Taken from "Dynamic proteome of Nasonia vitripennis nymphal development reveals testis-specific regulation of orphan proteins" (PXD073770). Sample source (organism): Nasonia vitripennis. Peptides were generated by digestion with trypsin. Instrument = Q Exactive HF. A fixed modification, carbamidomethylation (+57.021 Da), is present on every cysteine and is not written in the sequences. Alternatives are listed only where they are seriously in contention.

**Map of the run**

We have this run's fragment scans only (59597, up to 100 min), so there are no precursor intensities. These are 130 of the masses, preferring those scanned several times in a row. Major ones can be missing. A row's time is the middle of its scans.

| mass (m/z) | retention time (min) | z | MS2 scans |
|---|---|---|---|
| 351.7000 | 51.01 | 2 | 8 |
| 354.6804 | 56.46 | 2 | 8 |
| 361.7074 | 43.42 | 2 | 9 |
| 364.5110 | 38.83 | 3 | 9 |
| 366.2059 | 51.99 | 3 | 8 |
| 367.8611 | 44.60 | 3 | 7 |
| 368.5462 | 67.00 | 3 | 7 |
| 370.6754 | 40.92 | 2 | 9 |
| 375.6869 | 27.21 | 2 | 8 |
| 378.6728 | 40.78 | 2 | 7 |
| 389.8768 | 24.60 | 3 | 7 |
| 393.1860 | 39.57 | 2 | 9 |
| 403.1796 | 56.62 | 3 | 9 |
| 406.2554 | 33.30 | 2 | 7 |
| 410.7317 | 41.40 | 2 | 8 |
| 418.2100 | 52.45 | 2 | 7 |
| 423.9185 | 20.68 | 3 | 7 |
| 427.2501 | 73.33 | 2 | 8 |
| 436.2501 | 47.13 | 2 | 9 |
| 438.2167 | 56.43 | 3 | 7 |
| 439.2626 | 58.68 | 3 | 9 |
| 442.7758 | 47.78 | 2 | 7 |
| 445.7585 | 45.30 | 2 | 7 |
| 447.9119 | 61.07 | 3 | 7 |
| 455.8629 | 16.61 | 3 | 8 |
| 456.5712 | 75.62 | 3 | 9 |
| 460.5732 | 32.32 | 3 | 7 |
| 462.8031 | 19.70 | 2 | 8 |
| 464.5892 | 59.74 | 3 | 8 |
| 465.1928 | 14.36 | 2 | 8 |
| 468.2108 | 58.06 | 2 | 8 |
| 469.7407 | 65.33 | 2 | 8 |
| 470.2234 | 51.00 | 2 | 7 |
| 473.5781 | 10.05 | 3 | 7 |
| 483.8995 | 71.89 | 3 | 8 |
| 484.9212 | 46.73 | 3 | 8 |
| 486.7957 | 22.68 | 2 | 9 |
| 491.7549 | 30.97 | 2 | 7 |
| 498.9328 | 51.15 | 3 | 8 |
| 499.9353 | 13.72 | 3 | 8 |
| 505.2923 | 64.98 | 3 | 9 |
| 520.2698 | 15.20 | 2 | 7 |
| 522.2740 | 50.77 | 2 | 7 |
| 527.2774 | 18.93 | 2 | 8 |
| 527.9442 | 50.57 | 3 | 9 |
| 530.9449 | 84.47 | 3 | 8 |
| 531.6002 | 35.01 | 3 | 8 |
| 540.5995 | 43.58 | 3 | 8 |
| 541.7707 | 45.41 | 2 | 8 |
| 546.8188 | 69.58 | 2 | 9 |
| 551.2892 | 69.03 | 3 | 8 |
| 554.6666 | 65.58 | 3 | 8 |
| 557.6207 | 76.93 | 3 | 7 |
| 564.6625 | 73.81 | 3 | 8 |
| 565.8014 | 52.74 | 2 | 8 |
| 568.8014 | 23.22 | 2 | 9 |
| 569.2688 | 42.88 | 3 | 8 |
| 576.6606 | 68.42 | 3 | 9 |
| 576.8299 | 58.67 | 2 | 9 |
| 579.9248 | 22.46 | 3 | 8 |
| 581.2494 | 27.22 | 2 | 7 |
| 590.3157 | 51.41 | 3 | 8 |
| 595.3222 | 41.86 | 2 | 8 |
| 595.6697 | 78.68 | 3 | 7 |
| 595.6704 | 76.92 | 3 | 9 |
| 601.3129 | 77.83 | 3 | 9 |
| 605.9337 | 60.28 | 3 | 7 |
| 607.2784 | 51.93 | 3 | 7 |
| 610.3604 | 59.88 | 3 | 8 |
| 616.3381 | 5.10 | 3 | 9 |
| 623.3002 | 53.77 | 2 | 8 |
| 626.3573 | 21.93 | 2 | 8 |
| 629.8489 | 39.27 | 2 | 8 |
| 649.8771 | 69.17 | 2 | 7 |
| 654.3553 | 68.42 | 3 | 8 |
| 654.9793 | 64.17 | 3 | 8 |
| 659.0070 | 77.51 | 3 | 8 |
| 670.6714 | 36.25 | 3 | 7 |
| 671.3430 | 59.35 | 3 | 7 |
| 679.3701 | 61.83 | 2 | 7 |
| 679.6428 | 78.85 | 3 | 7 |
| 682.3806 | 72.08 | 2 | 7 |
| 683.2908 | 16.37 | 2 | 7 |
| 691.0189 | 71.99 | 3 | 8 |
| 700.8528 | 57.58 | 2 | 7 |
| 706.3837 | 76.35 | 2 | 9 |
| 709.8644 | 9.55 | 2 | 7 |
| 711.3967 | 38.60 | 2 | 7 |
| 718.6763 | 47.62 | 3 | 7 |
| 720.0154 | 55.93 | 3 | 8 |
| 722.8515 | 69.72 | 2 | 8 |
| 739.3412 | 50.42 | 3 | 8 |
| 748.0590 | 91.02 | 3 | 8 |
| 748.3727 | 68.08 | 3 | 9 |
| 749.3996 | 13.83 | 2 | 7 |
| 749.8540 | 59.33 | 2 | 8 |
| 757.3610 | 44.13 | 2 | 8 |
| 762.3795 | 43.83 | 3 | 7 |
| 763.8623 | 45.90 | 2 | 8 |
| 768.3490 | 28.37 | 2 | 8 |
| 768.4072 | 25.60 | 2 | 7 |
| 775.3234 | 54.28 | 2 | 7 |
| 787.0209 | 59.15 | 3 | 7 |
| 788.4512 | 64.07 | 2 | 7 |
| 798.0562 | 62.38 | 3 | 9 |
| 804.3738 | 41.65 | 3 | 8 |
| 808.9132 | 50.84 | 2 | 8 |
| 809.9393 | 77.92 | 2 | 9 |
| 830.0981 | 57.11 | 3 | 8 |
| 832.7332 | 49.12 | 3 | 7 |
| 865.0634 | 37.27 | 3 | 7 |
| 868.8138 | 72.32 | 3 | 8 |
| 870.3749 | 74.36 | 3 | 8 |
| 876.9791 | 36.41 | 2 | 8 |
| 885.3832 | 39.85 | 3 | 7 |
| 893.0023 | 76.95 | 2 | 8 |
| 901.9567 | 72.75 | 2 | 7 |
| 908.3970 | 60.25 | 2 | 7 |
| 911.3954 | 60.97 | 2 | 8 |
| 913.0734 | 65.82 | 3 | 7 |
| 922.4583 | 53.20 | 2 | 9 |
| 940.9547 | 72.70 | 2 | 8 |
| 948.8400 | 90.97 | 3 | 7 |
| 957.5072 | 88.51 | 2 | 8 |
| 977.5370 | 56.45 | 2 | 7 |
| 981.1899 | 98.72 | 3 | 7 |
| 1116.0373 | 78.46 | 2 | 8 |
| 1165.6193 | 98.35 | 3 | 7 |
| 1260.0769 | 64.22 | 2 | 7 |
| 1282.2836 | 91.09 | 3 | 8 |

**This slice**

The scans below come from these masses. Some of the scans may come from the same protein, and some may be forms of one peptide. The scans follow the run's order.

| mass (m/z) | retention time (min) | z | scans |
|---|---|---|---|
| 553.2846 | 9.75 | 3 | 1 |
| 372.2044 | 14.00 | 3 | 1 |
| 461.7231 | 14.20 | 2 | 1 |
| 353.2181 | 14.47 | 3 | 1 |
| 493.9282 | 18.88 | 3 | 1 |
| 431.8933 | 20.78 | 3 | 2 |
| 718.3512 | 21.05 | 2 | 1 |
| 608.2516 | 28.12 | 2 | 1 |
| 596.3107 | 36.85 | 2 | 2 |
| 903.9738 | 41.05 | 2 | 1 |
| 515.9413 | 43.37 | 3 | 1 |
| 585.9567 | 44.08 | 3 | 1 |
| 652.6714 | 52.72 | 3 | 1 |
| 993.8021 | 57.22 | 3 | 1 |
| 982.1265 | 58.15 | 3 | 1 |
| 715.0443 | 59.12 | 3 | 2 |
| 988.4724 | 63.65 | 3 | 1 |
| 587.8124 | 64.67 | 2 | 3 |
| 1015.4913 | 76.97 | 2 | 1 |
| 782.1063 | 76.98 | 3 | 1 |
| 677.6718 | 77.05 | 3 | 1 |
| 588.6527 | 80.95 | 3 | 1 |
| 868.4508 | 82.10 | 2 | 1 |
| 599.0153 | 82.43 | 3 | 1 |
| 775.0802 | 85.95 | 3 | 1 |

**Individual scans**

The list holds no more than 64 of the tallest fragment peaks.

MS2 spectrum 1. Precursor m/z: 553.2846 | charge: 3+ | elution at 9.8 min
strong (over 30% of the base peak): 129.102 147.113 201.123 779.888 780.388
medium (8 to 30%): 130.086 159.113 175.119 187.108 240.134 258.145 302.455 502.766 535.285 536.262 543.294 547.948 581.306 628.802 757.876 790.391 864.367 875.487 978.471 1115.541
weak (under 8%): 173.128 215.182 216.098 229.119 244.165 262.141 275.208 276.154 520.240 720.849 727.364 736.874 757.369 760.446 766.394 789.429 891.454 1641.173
Best candidate: VSDKIHSTADEAKEK
Conf.: 99%
Protein: Ankyrin-2-like (A0A7M7Q6T8)
Fragment ions: 129.102 (y1-H2O), 130.086 (y1-NH3), 147.113 (y1), 159.113 (a2), 187.108 (b2), 258.145 (y2-H2O), 276.154 (y2), 727.364 (y13-H2O++), 779.888 (y14++), 780.388 (y14++ iso1), 790.391 (y7), 978.471 (y9), 1115.541 (y10)

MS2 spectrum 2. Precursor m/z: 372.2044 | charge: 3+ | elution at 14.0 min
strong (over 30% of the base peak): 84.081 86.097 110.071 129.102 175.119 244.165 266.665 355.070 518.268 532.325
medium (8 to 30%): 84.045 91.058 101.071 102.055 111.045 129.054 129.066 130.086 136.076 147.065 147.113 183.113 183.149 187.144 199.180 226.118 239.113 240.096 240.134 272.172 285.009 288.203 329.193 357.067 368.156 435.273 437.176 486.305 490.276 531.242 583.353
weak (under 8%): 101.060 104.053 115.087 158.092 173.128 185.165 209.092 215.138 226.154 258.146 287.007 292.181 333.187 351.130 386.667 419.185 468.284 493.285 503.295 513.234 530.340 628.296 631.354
Best candidate: HTSEKPFIR
Conf.: 99%
Protein: Fasciclin-2 (A0A7M7TBK5)
Fragment ions: 84.045 (immonium E-H2O), 84.081 (immonium K-NH3), 86.097 (immonium L/I), 102.055 (immonium E), 110.071 (immonium H), 158.092 (y1-NH3), 175.119 (y1), 239.113 (b2), 266.665 (y4++), 288.203 (y2), 435.273 (y3), 437.176 (b4-H2O), 486.305 (internal KPFI), 532.325 (y4)

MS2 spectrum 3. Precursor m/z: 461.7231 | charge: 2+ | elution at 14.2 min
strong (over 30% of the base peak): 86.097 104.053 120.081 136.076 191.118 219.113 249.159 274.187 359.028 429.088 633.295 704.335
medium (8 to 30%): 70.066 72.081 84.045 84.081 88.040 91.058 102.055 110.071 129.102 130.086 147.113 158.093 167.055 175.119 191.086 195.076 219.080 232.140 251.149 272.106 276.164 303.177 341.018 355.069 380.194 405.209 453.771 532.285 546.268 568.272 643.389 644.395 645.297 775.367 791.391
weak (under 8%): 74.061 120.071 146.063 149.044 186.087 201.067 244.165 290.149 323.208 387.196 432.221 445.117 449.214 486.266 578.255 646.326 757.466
Best candidate: FAASNEAGR
Conf.: 99%
Protein: Fasciclin-2 (A0A7M7TBK5)
Fragment ions: 84.045 (immonium E-H2O), 102.055 (immonium E), 120.081 (immonium F), 158.093 (y1-NH3), 175.119 (y1), 191.118 (a2), 219.113 (b2), 232.140 (y2), 290.149 (b3), 303.177 (y3), 432.221 (y4), 546.268 (y5), 633.295 (y6), 704.335 (y7), 775.367 (y8)

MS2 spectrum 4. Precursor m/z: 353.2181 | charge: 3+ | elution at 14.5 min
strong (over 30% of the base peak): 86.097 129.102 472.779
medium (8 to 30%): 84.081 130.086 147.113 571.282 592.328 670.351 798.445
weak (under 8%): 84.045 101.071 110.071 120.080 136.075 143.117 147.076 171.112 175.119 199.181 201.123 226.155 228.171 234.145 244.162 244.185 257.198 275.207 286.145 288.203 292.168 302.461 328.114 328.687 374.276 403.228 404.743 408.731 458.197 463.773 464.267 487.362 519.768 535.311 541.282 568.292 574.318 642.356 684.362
Best candidate: IGREDIVKK
Conf.: 99%
Protein: Ankyrin-2-like (A0A7M7Q6T8)
Fragment ions: 84.045 (immonium E-H2O), 84.081 (immonium K-NH3), 86.097 (immonium L/I), 129.102 (y1-H2O), 130.086 (y1-NH3), 143.117 (a2), 147.113 (y1), 171.112 (b2), 228.171 (internal VK), 244.185 (y4++), 257.198 (y2-H2O), 275.207 (y2), 286.145 (b5++), 374.276 (y3), 458.197 (internal GRED), 463.773 (y8-H2O++), 464.267 (y8-NH3++), 472.779 (y8++), 487.362 (y4), 571.282 (b5), 684.362 (b6)

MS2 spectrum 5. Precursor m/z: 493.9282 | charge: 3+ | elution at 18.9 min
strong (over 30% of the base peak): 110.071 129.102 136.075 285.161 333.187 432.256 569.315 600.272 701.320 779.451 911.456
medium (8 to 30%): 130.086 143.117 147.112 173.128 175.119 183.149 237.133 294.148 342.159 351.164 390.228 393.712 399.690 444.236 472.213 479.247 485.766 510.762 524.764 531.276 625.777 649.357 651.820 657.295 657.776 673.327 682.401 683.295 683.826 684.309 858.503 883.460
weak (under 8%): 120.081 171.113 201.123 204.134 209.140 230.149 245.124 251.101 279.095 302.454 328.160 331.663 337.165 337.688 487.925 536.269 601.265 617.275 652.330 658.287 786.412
Best candidate: AREDQTPLHVASR
Conf.: 99%
Protein: Ankyrin-2-like (A0A7M7Q6T8)
Fragment ions: 110.071 (immonium H), 143.117 (internal VA-CO), 171.113 (internal VA), 175.119 (y1), 209.140 (internal HV-CO), 237.133 (internal HV), 245.124 (y2-NH3), 285.161 (y5++), 333.187 (y3), 342.159 (b6-H2O++), 351.164 (b6++), 390.228 (y7++), 399.690 (b7++), 432.256 (y4), 472.213 (b4), 487.925 (prec-H2O+++), 524.764 (b9++), 569.315 (y5), 600.272 (b5), 673.327 (a6), 682.401 (y6), 701.320 (b6), 779.451 (y7), 883.460 (a8), 911.456 (b8)

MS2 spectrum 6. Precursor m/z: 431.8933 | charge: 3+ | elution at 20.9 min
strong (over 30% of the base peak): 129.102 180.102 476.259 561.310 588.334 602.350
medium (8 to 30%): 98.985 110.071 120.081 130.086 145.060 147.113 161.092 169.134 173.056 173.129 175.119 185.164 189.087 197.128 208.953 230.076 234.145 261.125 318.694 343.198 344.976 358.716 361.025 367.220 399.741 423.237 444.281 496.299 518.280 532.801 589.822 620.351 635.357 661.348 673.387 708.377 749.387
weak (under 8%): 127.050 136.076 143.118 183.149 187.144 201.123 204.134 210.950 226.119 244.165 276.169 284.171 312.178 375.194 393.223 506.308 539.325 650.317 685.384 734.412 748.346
Best candidate: DGGLSRPDAIHR
Conf.: 99%
Protein: Ankyrin-2-like (A0A7M7Q6T8)
Fragment ions: 110.071 (immonium H), 145.060 (a2), 173.056 (b2), 175.119 (y1), 230.076 (b3), 312.178 (y2), 476.259 (y8++), 496.299 (y4), 532.801 (y9++), 561.310 (y10++), 589.822 (y11++), 708.377 (y6)

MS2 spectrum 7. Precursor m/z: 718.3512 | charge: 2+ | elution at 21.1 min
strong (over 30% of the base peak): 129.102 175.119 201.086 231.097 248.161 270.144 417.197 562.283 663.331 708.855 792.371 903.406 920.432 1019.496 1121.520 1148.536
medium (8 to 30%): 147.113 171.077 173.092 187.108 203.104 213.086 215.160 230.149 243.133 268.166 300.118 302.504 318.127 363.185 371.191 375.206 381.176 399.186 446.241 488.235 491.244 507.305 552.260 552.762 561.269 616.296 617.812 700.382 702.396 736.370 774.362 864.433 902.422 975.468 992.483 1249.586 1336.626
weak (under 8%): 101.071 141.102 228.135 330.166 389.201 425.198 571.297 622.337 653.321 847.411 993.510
Best candidate: VSTEVQETAQDTK
Conf.: 99%
Protein: Ankyrin-2-like (A0A7M7Q6T8)
Fragment ions: 101.071 (immonium Q), 129.102 (y1-H2O), 147.113 (y1), 173.092 (internal TA), 187.108 (b2), 203.104 (internal TE-CO), 213.086 (internal TE-H2O), 228.135 (internal VQ), 230.149 (y2-H2O), 231.097 (internal TE), 248.161 (y2), 270.144 (b3-H2O), 300.118 (internal STE-H2O), 318.127 (internal STE), 330.166 (internal TEV), 363.185 (y3), 389.201 (a4), 399.186 (b4-H2O), 417.197 (b4), 491.244 (y4), 562.283 (y5), 616.296 (y11-H2O++), 663.331 (y6), 774.362 (y7-H2O), 792.371 (y7), 902.422 (y8-H2O), 903.406 (y8-NH3), 920.432 (y8), 1019.496 (y9), 1148.536 (y10), 1249.586 (y11), 1336.626 (y12)
Further peaks fit a co-eluting peptide: EAIEQQNDGFKR, charge 2, m/z 717.85; its peaks: 175.119 (y1), 201.086 (b2), 507.305 (y4), 736.370 (y6), 864.433 (y7), 992.483 (y8)

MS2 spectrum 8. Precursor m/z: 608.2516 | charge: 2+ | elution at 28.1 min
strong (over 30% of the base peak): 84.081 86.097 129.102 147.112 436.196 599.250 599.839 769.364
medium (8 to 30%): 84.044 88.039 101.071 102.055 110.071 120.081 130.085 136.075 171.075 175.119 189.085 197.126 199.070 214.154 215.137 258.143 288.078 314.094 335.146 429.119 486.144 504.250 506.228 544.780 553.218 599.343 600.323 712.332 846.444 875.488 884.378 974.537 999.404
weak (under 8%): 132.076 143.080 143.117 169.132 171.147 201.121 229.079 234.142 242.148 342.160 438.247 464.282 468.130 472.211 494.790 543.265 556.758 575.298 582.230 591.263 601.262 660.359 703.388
Best candidate: ESDDGIYTCR
Conf.: 99%
Protein: Fasciclin-2 (A0A7M7TBK5)
Fragment ions: 84.044 (immonium E-H2O), 86.097 (immonium L/I), 88.039 (immonium D), 102.055 (a1), 136.075 (immonium Y), 175.119 (y1), 189.085 (a2), 199.070 (b2-H2O), 288.078 (internal DDG), 314.094 (b3-H2O), 335.146 (y2), 429.119 (b4-H2O), 436.196 (y3), 486.144 (b5-H2O), 582.230 (y4-NH3), 599.250 (y4), 712.332 (y5), 769.364 (y6), 884.378 (y7), 999.404 (y8)

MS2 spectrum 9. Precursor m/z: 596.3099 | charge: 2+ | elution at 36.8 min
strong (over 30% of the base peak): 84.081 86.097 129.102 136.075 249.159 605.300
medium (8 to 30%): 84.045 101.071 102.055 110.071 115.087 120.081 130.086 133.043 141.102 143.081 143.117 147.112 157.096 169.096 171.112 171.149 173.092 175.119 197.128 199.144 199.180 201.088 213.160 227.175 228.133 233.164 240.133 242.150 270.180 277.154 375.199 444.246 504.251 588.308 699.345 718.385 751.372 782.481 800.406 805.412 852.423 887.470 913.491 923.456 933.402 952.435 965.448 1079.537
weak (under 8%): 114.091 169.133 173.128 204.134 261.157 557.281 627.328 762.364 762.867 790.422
Best candidate: LLCSITGGQSR
Conf.: 99%
Protein: Ankyrin-2-like (A0A7M7Q6T8)
Fragment ions: 84.045 (immonium Q-NH3), 86.097 (immonium L/I), 101.071 (immonium Q), 133.043 (immonium C(cam)), 175.119 (y1), 199.180 (a2), 227.175 (b2), 504.251 (y5), 605.300 (y6), 718.385 (y7), 805.412 (y8), 965.448 (y9)

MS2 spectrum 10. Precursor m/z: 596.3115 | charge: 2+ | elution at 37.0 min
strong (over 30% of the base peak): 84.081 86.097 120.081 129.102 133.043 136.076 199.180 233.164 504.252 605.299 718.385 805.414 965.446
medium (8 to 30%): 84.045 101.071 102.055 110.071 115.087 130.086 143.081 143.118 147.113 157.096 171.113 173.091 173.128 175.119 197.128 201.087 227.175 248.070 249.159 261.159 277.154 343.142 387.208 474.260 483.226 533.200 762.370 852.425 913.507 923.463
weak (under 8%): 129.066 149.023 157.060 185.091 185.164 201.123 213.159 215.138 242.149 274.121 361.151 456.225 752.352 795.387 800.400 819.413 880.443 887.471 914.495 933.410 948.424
The same precursor as scan 9 and at about the same time. The peaks in common include that scan's b2, y1, y5, y6, y7, y8 and y9.
Best candidate: LLCSITGGQSR
Conf.: 99%
Protein: Ankyrin-2-like (A0A7M7Q6T8)
Fragment ions: 84.045 (immonium Q-NH3), 86.097 (immonium L/I), 101.071 (immonium Q), 133.043 (immonium C(cam)), 173.128 (internal SI-CO), 175.119 (y1), 197.128 (internal IT-H2O), 199.180 (a2), 201.123 (internal SI), 215.138 (internal IT), 227.175 (b2), 248.070 (internal CS), 274.121 (internal LC), 343.142 (internal LCS-H2O), 361.151 (internal LCS), 387.208 (b3), 456.225 (b4-H2O), 483.226 (y9++), 504.252 (y5), 605.299 (y6), 718.385 (y7), 805.414 (y8), 948.424 (y9-NH3), 965.446 (y9)

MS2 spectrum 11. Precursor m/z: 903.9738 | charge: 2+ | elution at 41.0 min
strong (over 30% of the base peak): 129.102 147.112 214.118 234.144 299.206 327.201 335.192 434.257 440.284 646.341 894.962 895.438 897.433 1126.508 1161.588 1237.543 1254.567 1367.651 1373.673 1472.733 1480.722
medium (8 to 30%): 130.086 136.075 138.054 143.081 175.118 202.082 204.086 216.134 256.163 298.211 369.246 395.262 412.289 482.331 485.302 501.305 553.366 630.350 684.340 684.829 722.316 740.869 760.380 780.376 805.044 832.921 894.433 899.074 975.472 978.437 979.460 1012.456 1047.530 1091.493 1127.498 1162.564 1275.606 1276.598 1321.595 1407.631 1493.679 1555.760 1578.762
Best candidate: AAALLLQNDHNPDVTSK
Conf.: 99%
Protein: Ankyrin-2-like (A0A7M7Q6T8)
Fragment ions: 129.102 (y1-H2O), 130.086 (y1-NH3), 143.081 (b2), 147.112 (y1), 214.118 (b3), 216.134 (y2-H2O), 234.144 (y2), 256.163 (internal AAL), 298.211 (internal ALL), 299.206 (a4), 327.201 (b4), 335.192 (y3), 369.246 (internal AALL), 412.289 (a5), 434.257 (y4), 440.284 (b5), 553.366 (b6), 646.341 (y6), 740.869 (y13++), 760.380 (y7), 832.921 (y15++), 894.962 (prec-H2O++), 897.433 (y8), 1012.456 (y9), 1126.508 (y10), 1161.588 (b11), 1237.543 (y11-NH3), 1254.567 (y11), 1367.651 (y12), 1373.673 (b13), 1472.733 (b14), 1480.722 (y13), 1555.760 (b15-H2O)

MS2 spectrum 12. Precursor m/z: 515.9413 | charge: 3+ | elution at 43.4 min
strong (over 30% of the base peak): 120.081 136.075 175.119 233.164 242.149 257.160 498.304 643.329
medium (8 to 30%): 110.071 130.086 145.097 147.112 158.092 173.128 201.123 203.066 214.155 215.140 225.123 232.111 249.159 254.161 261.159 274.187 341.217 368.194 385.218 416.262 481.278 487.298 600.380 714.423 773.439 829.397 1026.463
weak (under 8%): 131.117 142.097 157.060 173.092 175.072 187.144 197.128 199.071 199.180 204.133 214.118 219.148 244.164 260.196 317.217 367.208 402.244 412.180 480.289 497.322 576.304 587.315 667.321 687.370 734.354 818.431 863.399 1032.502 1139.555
Best candidate: FLPRPGPNDEYIK
Conf.: 90%
Protein: Fasciclin-2 (A0A7M7TBK5)
Fragment ions: 120.081 (immonium F), 130.086 (y1-NH3), 136.075 (immonium Y), 147.112 (y1), 233.164 (a2), 260.196 (y2), 261.159 (b2), 643.329 (y11++), 1032.502 (y9)
Further peaks fit a co-eluting peptide: ESVNLAQIR, charge 2, m/z 515.29; its peaks: 175.119 (y1), 416.262 (y3), 487.298 (y4), 600.380 (y5), 714.423 (y6)

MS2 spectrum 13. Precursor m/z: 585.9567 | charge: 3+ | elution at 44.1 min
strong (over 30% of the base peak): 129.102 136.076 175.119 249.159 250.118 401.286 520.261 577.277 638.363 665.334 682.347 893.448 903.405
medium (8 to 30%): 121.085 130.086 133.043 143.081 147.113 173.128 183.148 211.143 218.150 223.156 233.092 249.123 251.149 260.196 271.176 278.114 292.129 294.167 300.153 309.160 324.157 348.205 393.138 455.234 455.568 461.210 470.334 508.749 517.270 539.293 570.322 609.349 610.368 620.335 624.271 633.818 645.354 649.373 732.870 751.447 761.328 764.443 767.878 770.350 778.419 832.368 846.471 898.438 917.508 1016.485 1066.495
Best candidate: SGFTPLHIAAHYGNDR
Conf.: 99%
Protein: Ankyrin-2-like (A0A7M7Q6T8)
Fragment ions: 136.076 (immonium Y), 175.119 (y1), 292.129 (b3), 348.205 (internal PLH), 461.210 (y4), 508.749 (y9++), 577.277 (y10++), 624.271 (y5), 633.818 (y11++), 682.347 (y12++), 732.870 (y13++), 761.328 (y6), 832.368 (y7), 903.405 (y8), 1016.485 (y9)

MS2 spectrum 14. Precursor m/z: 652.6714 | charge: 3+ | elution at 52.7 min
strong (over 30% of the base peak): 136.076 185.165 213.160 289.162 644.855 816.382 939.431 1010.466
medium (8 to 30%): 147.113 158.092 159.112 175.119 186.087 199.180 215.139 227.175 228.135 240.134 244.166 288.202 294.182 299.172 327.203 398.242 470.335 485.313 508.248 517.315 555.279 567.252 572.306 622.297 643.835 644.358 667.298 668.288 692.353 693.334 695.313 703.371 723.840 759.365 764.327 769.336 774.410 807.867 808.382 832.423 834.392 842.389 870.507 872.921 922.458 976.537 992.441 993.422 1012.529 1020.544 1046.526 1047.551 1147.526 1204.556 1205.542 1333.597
Best candidate: DKLTNPPPLM[+15.9949]EGEALASR as its M+1 isotope
Conf.: 90%
Protein: Ankyrin-2-like (A0A7M7Q6T8)
Fragment ions: 158.092 (y1-NH3), 175.119 (y1), 517.315 (y5), 555.279 (b5-NH3), 572.306 (b5), 643.835 (y12++), 692.353 (y13++), 703.371 (y7), 832.423 (y8), 976.537 (b9)

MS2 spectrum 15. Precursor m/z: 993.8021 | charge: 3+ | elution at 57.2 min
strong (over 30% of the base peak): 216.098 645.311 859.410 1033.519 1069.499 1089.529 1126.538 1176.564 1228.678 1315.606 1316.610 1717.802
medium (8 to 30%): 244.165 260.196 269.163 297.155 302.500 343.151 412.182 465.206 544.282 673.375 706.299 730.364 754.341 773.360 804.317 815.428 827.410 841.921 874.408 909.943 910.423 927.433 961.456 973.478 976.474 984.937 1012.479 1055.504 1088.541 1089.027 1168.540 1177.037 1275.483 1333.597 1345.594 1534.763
Best candidate: GASVNAQSQNGFTPLYM[+15.9949]AAQENHDSVVK
Conf.: 90%
Protein: Ankyrin-2-like (A0A7M7Q6T8)
Fragment ions: 216.098 (b3), 297.155 (b4-H2O), 412.182 (b5-NH3), 754.341 (y13++), 827.410 (y15-CH4SO++), 859.410 (y15++), 909.943 (y16++), 910.423 (y8-NH3), 927.433 (y8), 1055.504 (y9), 1126.538 (y10), 1176.564 (y21++), 1717.802 (y15)
Further peaks fit a co-eluting peptide: ALADHHVYLEGTLLKPNMVTPGQSCPK, charge 3, m/z 992.84; its peaks: 244.165 (y2), 645.311 (b6), 773.360 (y7), 874.408 (y8), 973.478 (y9), 1315.606 (y12)

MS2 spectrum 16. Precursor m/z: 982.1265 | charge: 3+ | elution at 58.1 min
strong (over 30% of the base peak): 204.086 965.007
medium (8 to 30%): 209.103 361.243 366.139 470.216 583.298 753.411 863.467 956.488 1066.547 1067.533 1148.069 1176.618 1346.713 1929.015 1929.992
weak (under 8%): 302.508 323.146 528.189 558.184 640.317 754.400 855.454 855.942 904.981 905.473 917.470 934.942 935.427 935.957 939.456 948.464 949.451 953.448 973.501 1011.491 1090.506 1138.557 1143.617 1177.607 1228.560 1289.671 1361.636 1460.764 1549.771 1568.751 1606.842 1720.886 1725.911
Best candidate: AHNFLGLGEAQN[+1216.4229]ITIK as its M+2 isotope
Conf.: 90%
Protein: Fasciclin-2 (A0A7M7TBK5)
Fragment ions: 204.086 (ox HexNAc), 209.103 (b2), 323.146 (b3), 361.243 (y3), 366.139 (ox HexHexNAc), 470.216 (b4), 528.189 (ox Hex2HexNAc), 583.298 (b5), 640.317 (b6), 753.411 (b7), 863.467 (Y0++), 939.456 (b9), 956.488 (y9-NH3), 965.007 (Y1++), 1066.547 (Y2++), 1138.557 (b11), 1143.617 (y11), 1725.911 (Y0), 1929.015 (Y1)

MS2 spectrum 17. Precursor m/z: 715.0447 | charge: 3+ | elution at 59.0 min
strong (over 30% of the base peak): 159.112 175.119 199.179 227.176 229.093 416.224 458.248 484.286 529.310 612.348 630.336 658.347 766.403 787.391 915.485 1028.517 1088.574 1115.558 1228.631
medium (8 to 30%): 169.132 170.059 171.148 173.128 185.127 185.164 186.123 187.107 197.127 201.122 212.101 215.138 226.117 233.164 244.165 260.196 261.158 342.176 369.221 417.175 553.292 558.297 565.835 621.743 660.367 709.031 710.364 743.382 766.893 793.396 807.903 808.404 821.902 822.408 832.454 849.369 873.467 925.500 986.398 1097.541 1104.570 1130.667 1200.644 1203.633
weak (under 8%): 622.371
Best candidate: VRLDQPGFDSLKEELGPSR
Conf.: 99%
Protein: Ankyrin-2-like (A0A7M7Q6T8)
Fragment ions: 173.128 (internal SL-CO), 175.119 (y1), 201.122 (internal SL), 226.117 (internal QP), 342.176 (y3-NH3), 416.224 (y4), 417.175 (internal PGFD), 458.248 (y8++), 484.286 (b4), 529.310 (y5), 558.297 (y10++), 612.348 (b5), 658.347 (y6), 709.031 (prec-H2O+++), 743.382 (b13++), 766.403 (y14++), 787.391 (y7), 807.903 (b14++), 808.404 (b14++ iso1), 821.902 (y15-NH3++), 822.408 (y15-NH3++ iso1), 915.485 (y8), 1028.517 (b9), 1097.541 (b10-H2O), 1115.558 (b10), 1228.631 (b11)

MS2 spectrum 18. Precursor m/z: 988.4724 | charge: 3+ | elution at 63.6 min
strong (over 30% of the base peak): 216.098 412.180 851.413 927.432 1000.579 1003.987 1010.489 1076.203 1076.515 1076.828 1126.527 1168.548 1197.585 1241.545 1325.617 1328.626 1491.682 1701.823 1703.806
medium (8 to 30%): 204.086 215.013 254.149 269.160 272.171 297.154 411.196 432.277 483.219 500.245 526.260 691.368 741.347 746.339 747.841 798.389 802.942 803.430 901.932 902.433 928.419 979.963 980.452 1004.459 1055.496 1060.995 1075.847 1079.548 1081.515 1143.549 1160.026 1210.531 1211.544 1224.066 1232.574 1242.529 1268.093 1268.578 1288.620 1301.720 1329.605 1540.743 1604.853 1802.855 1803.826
Against scan 15, this peptide measures about 15.99 Da lighter. Shared peaks include scan 15's b3, y8, y9 and y10. Moved by the same mass, divided by the ion's charge: scan 15's y13++ to 746.339, y15 to 1701.823, y15++ to 851.413, y16++ to 901.932, y21++ to 1168.548.
Best candidate: GASVNAQSQNGFTPLYMAAQENHDSVVK
Conf.: 99%
Protein: Ankyrin-2-like (A0A7M7Q6T8)
Fragment ions: 216.098 (b3), 297.154 (b4-H2O), 411.196 (b5-H2O), 412.180 (b5-NH3), 432.277 (y4), 483.219 (b6-NH3), 500.245 (b6), 746.339 (y13++), 851.413 (y15++), 901.932 (y16++), 902.433 (y16++ iso1), 927.432 (y8), 1003.987 (y18++), 1055.496 (y9), 1060.995 (y19++), 1126.527 (y10), 1160.026 (y21-NH3++), 1168.548 (y21++), 1197.585 (y11), 1224.066 (y22-NH3++), 1232.574 (y22++), 1268.093 (y23++), 1328.626 (y12), 1491.682 (y13), 1701.823 (y15), 1802.855 (y16)

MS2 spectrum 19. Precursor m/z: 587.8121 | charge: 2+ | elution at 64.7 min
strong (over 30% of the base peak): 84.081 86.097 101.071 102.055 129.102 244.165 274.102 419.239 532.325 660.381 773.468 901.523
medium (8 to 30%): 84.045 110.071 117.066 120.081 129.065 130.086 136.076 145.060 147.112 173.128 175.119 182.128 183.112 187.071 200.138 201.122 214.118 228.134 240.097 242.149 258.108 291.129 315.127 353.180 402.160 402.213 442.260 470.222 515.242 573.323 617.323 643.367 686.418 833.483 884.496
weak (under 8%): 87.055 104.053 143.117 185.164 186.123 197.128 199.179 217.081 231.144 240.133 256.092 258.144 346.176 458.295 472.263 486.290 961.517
Best candidate: SGEQLQLPFR
Conf.: 99%
Protein: Ankyrin-2-like (A0A7M7Q6T8)
Fragment ions: 84.045 (immonium E-H2O), 86.097 (immonium L/I), 101.071 (immonium Q), 102.055 (immonium E), 117.066 (a2), 120.081 (immonium F), 145.060 (b2), 175.119 (y1), 187.071 (internal GE), 240.097 (internal EQ-H2O), 242.149 (internal QL), 256.092 (b3-H2O), 258.108 (internal EQ), 274.102 (b3), 315.127 (internal GEQ), 402.160 (b4), 402.213 (y3-NH3), 419.239 (y3), 515.242 (b5), 532.325 (y4), 660.381 (y5), 773.468 (y6), 884.496 (y7-NH3), 901.523 (y7)

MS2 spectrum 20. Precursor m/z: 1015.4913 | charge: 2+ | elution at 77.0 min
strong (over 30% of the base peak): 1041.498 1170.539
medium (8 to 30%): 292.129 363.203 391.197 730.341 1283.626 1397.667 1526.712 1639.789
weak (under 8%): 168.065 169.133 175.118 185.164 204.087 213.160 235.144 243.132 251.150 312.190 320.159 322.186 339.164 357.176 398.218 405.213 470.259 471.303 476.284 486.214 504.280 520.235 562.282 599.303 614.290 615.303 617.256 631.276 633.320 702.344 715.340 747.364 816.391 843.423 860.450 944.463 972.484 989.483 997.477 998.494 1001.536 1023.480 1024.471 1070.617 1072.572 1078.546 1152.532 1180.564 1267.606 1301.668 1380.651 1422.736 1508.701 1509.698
Best candidate: AGYVIENLEPQTTYEFR
Conf.: 90%
Protein: Fasciclin-2 (A0A7M7TBK5)
Fragment ions: 175.118 (y1), 185.164 (internal VI-CO), 213.160 (internal VI), 243.132 (internal IE), 292.129 (b3), 320.159 (internal GYV), 322.186 (y2), 339.164 (internal IEN-H2O), 357.176 (internal IEN), 363.203 (a4), 391.197 (b4), 470.259 (internal IENL), 476.284 (a5), 504.280 (b5), 614.290 (y4), 633.320 (b6), 715.340 (y5), 730.341 (b7-NH3), 747.364 (b7), 816.391 (y6), 843.423 (b8-NH3), 860.450 (b8), 989.483 (b9), 1023.480 (y8-H2O), 1024.471 (y8-NH3), 1041.498 (y8), 1152.532 (y9-H2O), 1170.539 (y9), 1283.626 (y10), 1380.651 (y11-NH3), 1397.667 (y11), 1508.701 (y12-H2O), 1509.698 (y12-NH3), 1526.712 (y12), 1639.789 (y13)

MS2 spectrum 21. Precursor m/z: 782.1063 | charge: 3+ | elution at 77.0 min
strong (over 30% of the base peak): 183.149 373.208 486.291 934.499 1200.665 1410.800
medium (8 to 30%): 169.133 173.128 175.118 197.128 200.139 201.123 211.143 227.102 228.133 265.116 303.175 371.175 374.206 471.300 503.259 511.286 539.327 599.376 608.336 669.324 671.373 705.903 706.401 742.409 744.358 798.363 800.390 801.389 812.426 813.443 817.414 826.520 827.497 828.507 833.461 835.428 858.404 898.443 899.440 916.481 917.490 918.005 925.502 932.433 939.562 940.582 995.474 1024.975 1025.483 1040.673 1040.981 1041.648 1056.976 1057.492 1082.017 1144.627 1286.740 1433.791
Best candidate: VPKGEPPQTPICTLNILLPEK
Conf.: 90%
Protein: Ankyrin-2-like (A0A7M7Q6T8)
Fragment ions: 169.133 (a2), 197.128 (b2), 371.175 (internal PIC), 373.208 (y3), 486.291 (y4), 511.286 (b5), 599.376 (y5), 608.336 (b6), 705.903 (y12++), 706.401 (y12++ iso1), 916.481 (b9-H2O), 934.499 (b9), 1144.627 (b11), 1200.665 (y10), 1410.800 (y12)

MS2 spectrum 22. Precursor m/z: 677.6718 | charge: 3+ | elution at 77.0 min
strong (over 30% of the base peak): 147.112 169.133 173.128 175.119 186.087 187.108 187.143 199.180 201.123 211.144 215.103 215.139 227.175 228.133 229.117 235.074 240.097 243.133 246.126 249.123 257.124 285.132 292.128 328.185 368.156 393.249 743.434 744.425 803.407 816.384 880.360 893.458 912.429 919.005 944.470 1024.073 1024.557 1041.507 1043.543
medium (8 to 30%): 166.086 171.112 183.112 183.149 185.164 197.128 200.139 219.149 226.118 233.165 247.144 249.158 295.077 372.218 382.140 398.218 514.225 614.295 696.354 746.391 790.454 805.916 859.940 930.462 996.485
Best candidate: AGYVIENLEPQTTYEFR as its M+1 isotope
Conf.: 70%
Next best: DVLIYHKQEHDLNIM[+15.9949]F [15%]
Protein: Fasciclin-2 (A0A7M7TBK5), if the peptide is right
Fragment ions under the best match: 175.119 (y1), 226.118 (y3++), 292.128 (b3), 614.295 (y4), 816.384 (y6), 1041.507 (y8)

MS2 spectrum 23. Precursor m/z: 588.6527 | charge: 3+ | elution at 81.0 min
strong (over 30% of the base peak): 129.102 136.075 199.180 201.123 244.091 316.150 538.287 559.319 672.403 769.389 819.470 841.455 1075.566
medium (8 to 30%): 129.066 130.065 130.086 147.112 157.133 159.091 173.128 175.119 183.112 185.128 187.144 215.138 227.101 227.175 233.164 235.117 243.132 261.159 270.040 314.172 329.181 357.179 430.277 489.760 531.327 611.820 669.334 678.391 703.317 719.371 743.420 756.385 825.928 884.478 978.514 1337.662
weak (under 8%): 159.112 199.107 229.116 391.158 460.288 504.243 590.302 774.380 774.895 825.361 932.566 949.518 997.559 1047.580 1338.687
Best candidate: ILTVDFPHYFAVVSR
Conf.: 99%
Protein: Ankyrin-2-like (A0A7M7Q6T8)
Fragment ions: 136.075 (immonium Y), 173.128 (internal TV-CO), 175.119 (y1), 183.112 (internal TV-H2O), 187.144 (internal LT-CO), 199.180 (a2), 201.123 (internal TV), 215.138 (internal LT), 227.175 (b2), 235.117 (internal PH), 316.150 (internal TVD), 460.288 (y4), 489.760 (y8++), 531.327 (y5), 538.287 (y9++), 611.820 (y10++), 669.334 (y11++), 678.391 (y6), 769.389 (y13++), 825.928 (y14++), 841.455 (y7), 978.514 (y8), 1075.566 (y9), 1337.662 (y11)

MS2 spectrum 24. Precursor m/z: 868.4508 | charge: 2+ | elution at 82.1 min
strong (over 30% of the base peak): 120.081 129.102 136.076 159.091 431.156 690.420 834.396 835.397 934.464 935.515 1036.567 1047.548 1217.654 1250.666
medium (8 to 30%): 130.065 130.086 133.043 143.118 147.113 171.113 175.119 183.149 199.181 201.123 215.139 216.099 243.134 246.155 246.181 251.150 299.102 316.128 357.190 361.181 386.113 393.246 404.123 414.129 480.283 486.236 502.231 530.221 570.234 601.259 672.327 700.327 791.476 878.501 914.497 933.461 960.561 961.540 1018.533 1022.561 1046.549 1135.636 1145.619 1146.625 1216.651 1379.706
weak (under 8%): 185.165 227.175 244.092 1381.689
Best candidate: AVWEDVTGSTPLSFVK
Conf.: 99%
Protein: Ankyrin-2-like (A0A7M7Q6T8)
Fragment ions: 120.081 (immonium F), 129.102 (y1-H2O), 130.086 (y1-NH3), 143.118 (a2), 147.113 (y1), 159.091 (immonium W), 171.113 (b2), 201.123 (internal VT), 246.181 (y2), 316.128 (internal WE), 357.190 (b3), 393.246 (y3), 431.156 (internal WED), 480.283 (y4), 486.236 (b4), 530.221 (internal VWED), 601.259 (b5), 690.420 (y6), 700.327 (b6), 791.476 (y7), 878.501 (y8), 935.515 (y9), 1036.567 (y10), 1135.636 (y11), 1250.666 (y12), 1379.706 (y13)
Further peaks fit a co-eluting peptide: ENCIAVIVGTVTDDAR, charge 2, m/z 866.93; its peaks: 175.119 (y1), 244.092 (b2), 246.155 (y2), 361.181 (y3), 404.123 (b3), 834.396 (y8), 933.461 (y9), 1046.549 (y10), 1145.619 (y11), 1216.651 (y12)

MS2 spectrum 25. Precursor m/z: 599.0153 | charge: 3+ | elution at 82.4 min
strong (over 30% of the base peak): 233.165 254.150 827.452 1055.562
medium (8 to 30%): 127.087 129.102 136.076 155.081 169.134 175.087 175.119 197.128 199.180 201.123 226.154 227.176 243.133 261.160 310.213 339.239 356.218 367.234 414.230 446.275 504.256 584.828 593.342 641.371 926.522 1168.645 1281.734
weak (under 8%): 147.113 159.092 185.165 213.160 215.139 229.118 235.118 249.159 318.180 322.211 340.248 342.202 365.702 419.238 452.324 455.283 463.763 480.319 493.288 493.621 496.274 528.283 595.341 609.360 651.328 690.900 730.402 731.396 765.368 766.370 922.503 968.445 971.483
Best candidate: FLGPVIIEVPHFASLR
Conf.: 99%
Protein: Ankyrin-2-like (A0A7M7Q6T8)
Fragment ions: 127.087 (internal GP-CO), 155.081 (internal GP), 169.134 (internal PV-CO), 175.119 (y1), 185.165 (internal VI-CO), 197.128 (internal PV), 199.180 (internal II-CO), 201.123 (internal SL), 213.160 (internal VI), 215.139 (internal IE-CO), 227.176 (internal II), 229.118 (internal EV), 233.165 (a2), 235.118 (internal PH), 243.133 (internal IE), 254.150 (internal GPV), 261.160 (b2), 310.213 (internal PVI), 318.180 (b3), 342.202 (internal IEV), 356.218 (internal IIE), 365.702 (y6++), 367.234 (internal LGPV), 414.230 (y7++), 446.275 (y4), 455.283 (internal VIIE), 463.763 (y8++), 493.288 (y13+++), 493.621 (y13+++ iso1), 528.283 (y9++), 584.828 (y10++), 593.342 (y5), 641.371 (y11++), 690.900 (y12++), 730.402 (y6), 827.452 (y7), 926.522 (y8), 1055.562 (y9), 1168.645 (y10), 1281.734 (y11)

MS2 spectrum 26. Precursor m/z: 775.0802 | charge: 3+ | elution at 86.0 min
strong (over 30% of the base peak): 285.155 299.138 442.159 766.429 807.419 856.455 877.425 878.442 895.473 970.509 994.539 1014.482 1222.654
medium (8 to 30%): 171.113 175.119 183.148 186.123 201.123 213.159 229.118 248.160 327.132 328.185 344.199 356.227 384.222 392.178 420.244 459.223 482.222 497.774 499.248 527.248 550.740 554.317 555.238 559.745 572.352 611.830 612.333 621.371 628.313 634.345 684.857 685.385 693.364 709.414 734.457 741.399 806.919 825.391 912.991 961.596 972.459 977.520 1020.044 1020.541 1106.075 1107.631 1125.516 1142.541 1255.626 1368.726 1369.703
Best candidate: LGNVDIVMLLLQHGADVDATTK
Conf.: 99%
Protein: Ankyrin-2-like (A0A7M7Q6T8)
Fragment ions: 171.113 (b2), 248.160 (y2), 285.155 (b3), 328.185 (internal VDI), 344.199 (internal IVM), 356.227 (a4), 384.222 (b4), 420.244 (y4), 459.223 (internal DIVM), 482.222 (b5-NH3), 499.248 (b5), 612.333 (b6), 628.313 (y12++), 634.345 (y6), 684.857 (y13++), 741.399 (y14++), 806.919 (y15++), 856.455 (y16++), 877.425 (y9), 912.991 (y17++), 970.509 (y18++), 1014.482 (y10), 1020.044 (y19++), 1020.541 (y19++ iso1), 1125.516 (y11-NH3), 1142.541 (y11), 1255.626 (y12)

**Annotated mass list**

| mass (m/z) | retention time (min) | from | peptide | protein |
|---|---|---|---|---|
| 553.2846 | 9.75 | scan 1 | VSDKIHSTADEAKEK | Ankyrin-2-like (A0A7M7Q6T8) |
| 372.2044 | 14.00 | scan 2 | HTSEKPFIR | Fasciclin-2 (A0A7M7TBK5) |
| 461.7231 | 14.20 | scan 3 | FAASNEAGR | Fasciclin-2 (A0A7M7TBK5) |
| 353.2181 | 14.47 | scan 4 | IGREDIVKK | Ankyrin-2-like (A0A7M7Q6T8) |
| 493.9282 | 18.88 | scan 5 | AREDQTPLHVASR | Ankyrin-2-like (A0A7M7Q6T8) |
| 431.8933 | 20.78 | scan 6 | DGGLSRPDAIHR | Ankyrin-2-like (A0A7M7Q6T8) |
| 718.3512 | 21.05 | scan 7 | VSTEVQETAQDTK | Ankyrin-2-like (A0A7M7Q6T8) |
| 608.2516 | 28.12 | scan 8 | ESDDGIYTCR | Fasciclin-2 (A0A7M7TBK5) |
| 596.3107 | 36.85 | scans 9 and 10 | LLCSITGGQSR | Ankyrin-2-like (A0A7M7Q6T8) |
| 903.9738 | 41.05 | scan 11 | AAALLLQNDHNPDVTSK | Ankyrin-2-like (A0A7M7Q6T8) |
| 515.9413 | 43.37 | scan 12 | FLPRPGPNDEYIK | Fasciclin-2 (A0A7M7TBK5) |
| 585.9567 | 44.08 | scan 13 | SGFTPLHIAAHYGNDR | Ankyrin-2-like (A0A7M7Q6T8) |
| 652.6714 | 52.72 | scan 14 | DKLTNPPPLM[+15.9949]EGEALASR as its M+1 isotope | Ankyrin-2-like (A0A7M7Q6T8) |
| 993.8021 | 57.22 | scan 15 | GASVNAQSQNGFTPLYM[+15.9949]AAQENHDSVVK | Ankyrin-2-like (A0A7M7Q6T8) |
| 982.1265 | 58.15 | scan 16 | AHNFLGLGEAQN[+1216.4229]ITIK as its M+2 isotope | Fasciclin-2 (A0A7M7TBK5) |
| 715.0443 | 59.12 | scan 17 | VRLDQPGFDSLKEELGPSR | Ankyrin-2-like (A0A7M7Q6T8) |
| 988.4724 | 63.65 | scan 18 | GASVNAQSQNGFTPLYMAAQENHDSVVK | Ankyrin-2-like (A0A7M7Q6T8) |
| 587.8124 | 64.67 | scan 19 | SGEQLQLPFR | Ankyrin-2-like (A0A7M7Q6T8) |
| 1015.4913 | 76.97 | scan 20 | AGYVIENLEPQTTYEFR | Fasciclin-2 (A0A7M7TBK5) |
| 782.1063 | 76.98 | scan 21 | VPKGEPPQTPICTLNILLPEK | Ankyrin-2-like (A0A7M7Q6T8) |
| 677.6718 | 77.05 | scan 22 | AGYVIENLEPQTTYEFR as its M+1 isotope (uncertain) | Fasciclin-2 (A0A7M7TBK5), if the peptide is right |
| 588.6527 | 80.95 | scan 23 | ILTVDFPHYFAVVSR | Ankyrin-2-like (A0A7M7Q6T8) |
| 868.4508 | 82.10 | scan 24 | AVWEDVTGSTPLSFVK | Ankyrin-2-like (A0A7M7Q6T8) |
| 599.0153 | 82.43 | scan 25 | FLGPVIIEVPHFASLR | Ankyrin-2-like (A0A7M7Q6T8) |
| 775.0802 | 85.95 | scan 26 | LGNVDIVMLLLQHGADVDATTK | Ankyrin-2-like (A0A7M7Q6T8) |

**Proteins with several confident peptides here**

- Scans 1, 4, 5, 6, 7, 9, 10, 11, 13, 14, 15, 17, 18, 19, 21, 23, 24, 25 and 26: 17 peptides of Ankyrin-2-like (A0A7M7Q6T8). These scans cover residues 183-210, 270-302, 549-583, 1093-1110, 1121-1136, 1192-1206, 1310-1336, 1445-1454, 1487-1507, 1531-1542, 1613-1621, 1640-1658, 2620-2632 and 3901-3915 of its 7636 residues.
- Scans 2, 3, 8, 12, 16 and 20: 6 peptides of Fasciclin-2 (A0A7M7TBK5). These scans cover residues 236-245, 396-404, 620-645, 667-679 and 751-766 of its 927 residues. Scan 22 may belong here too.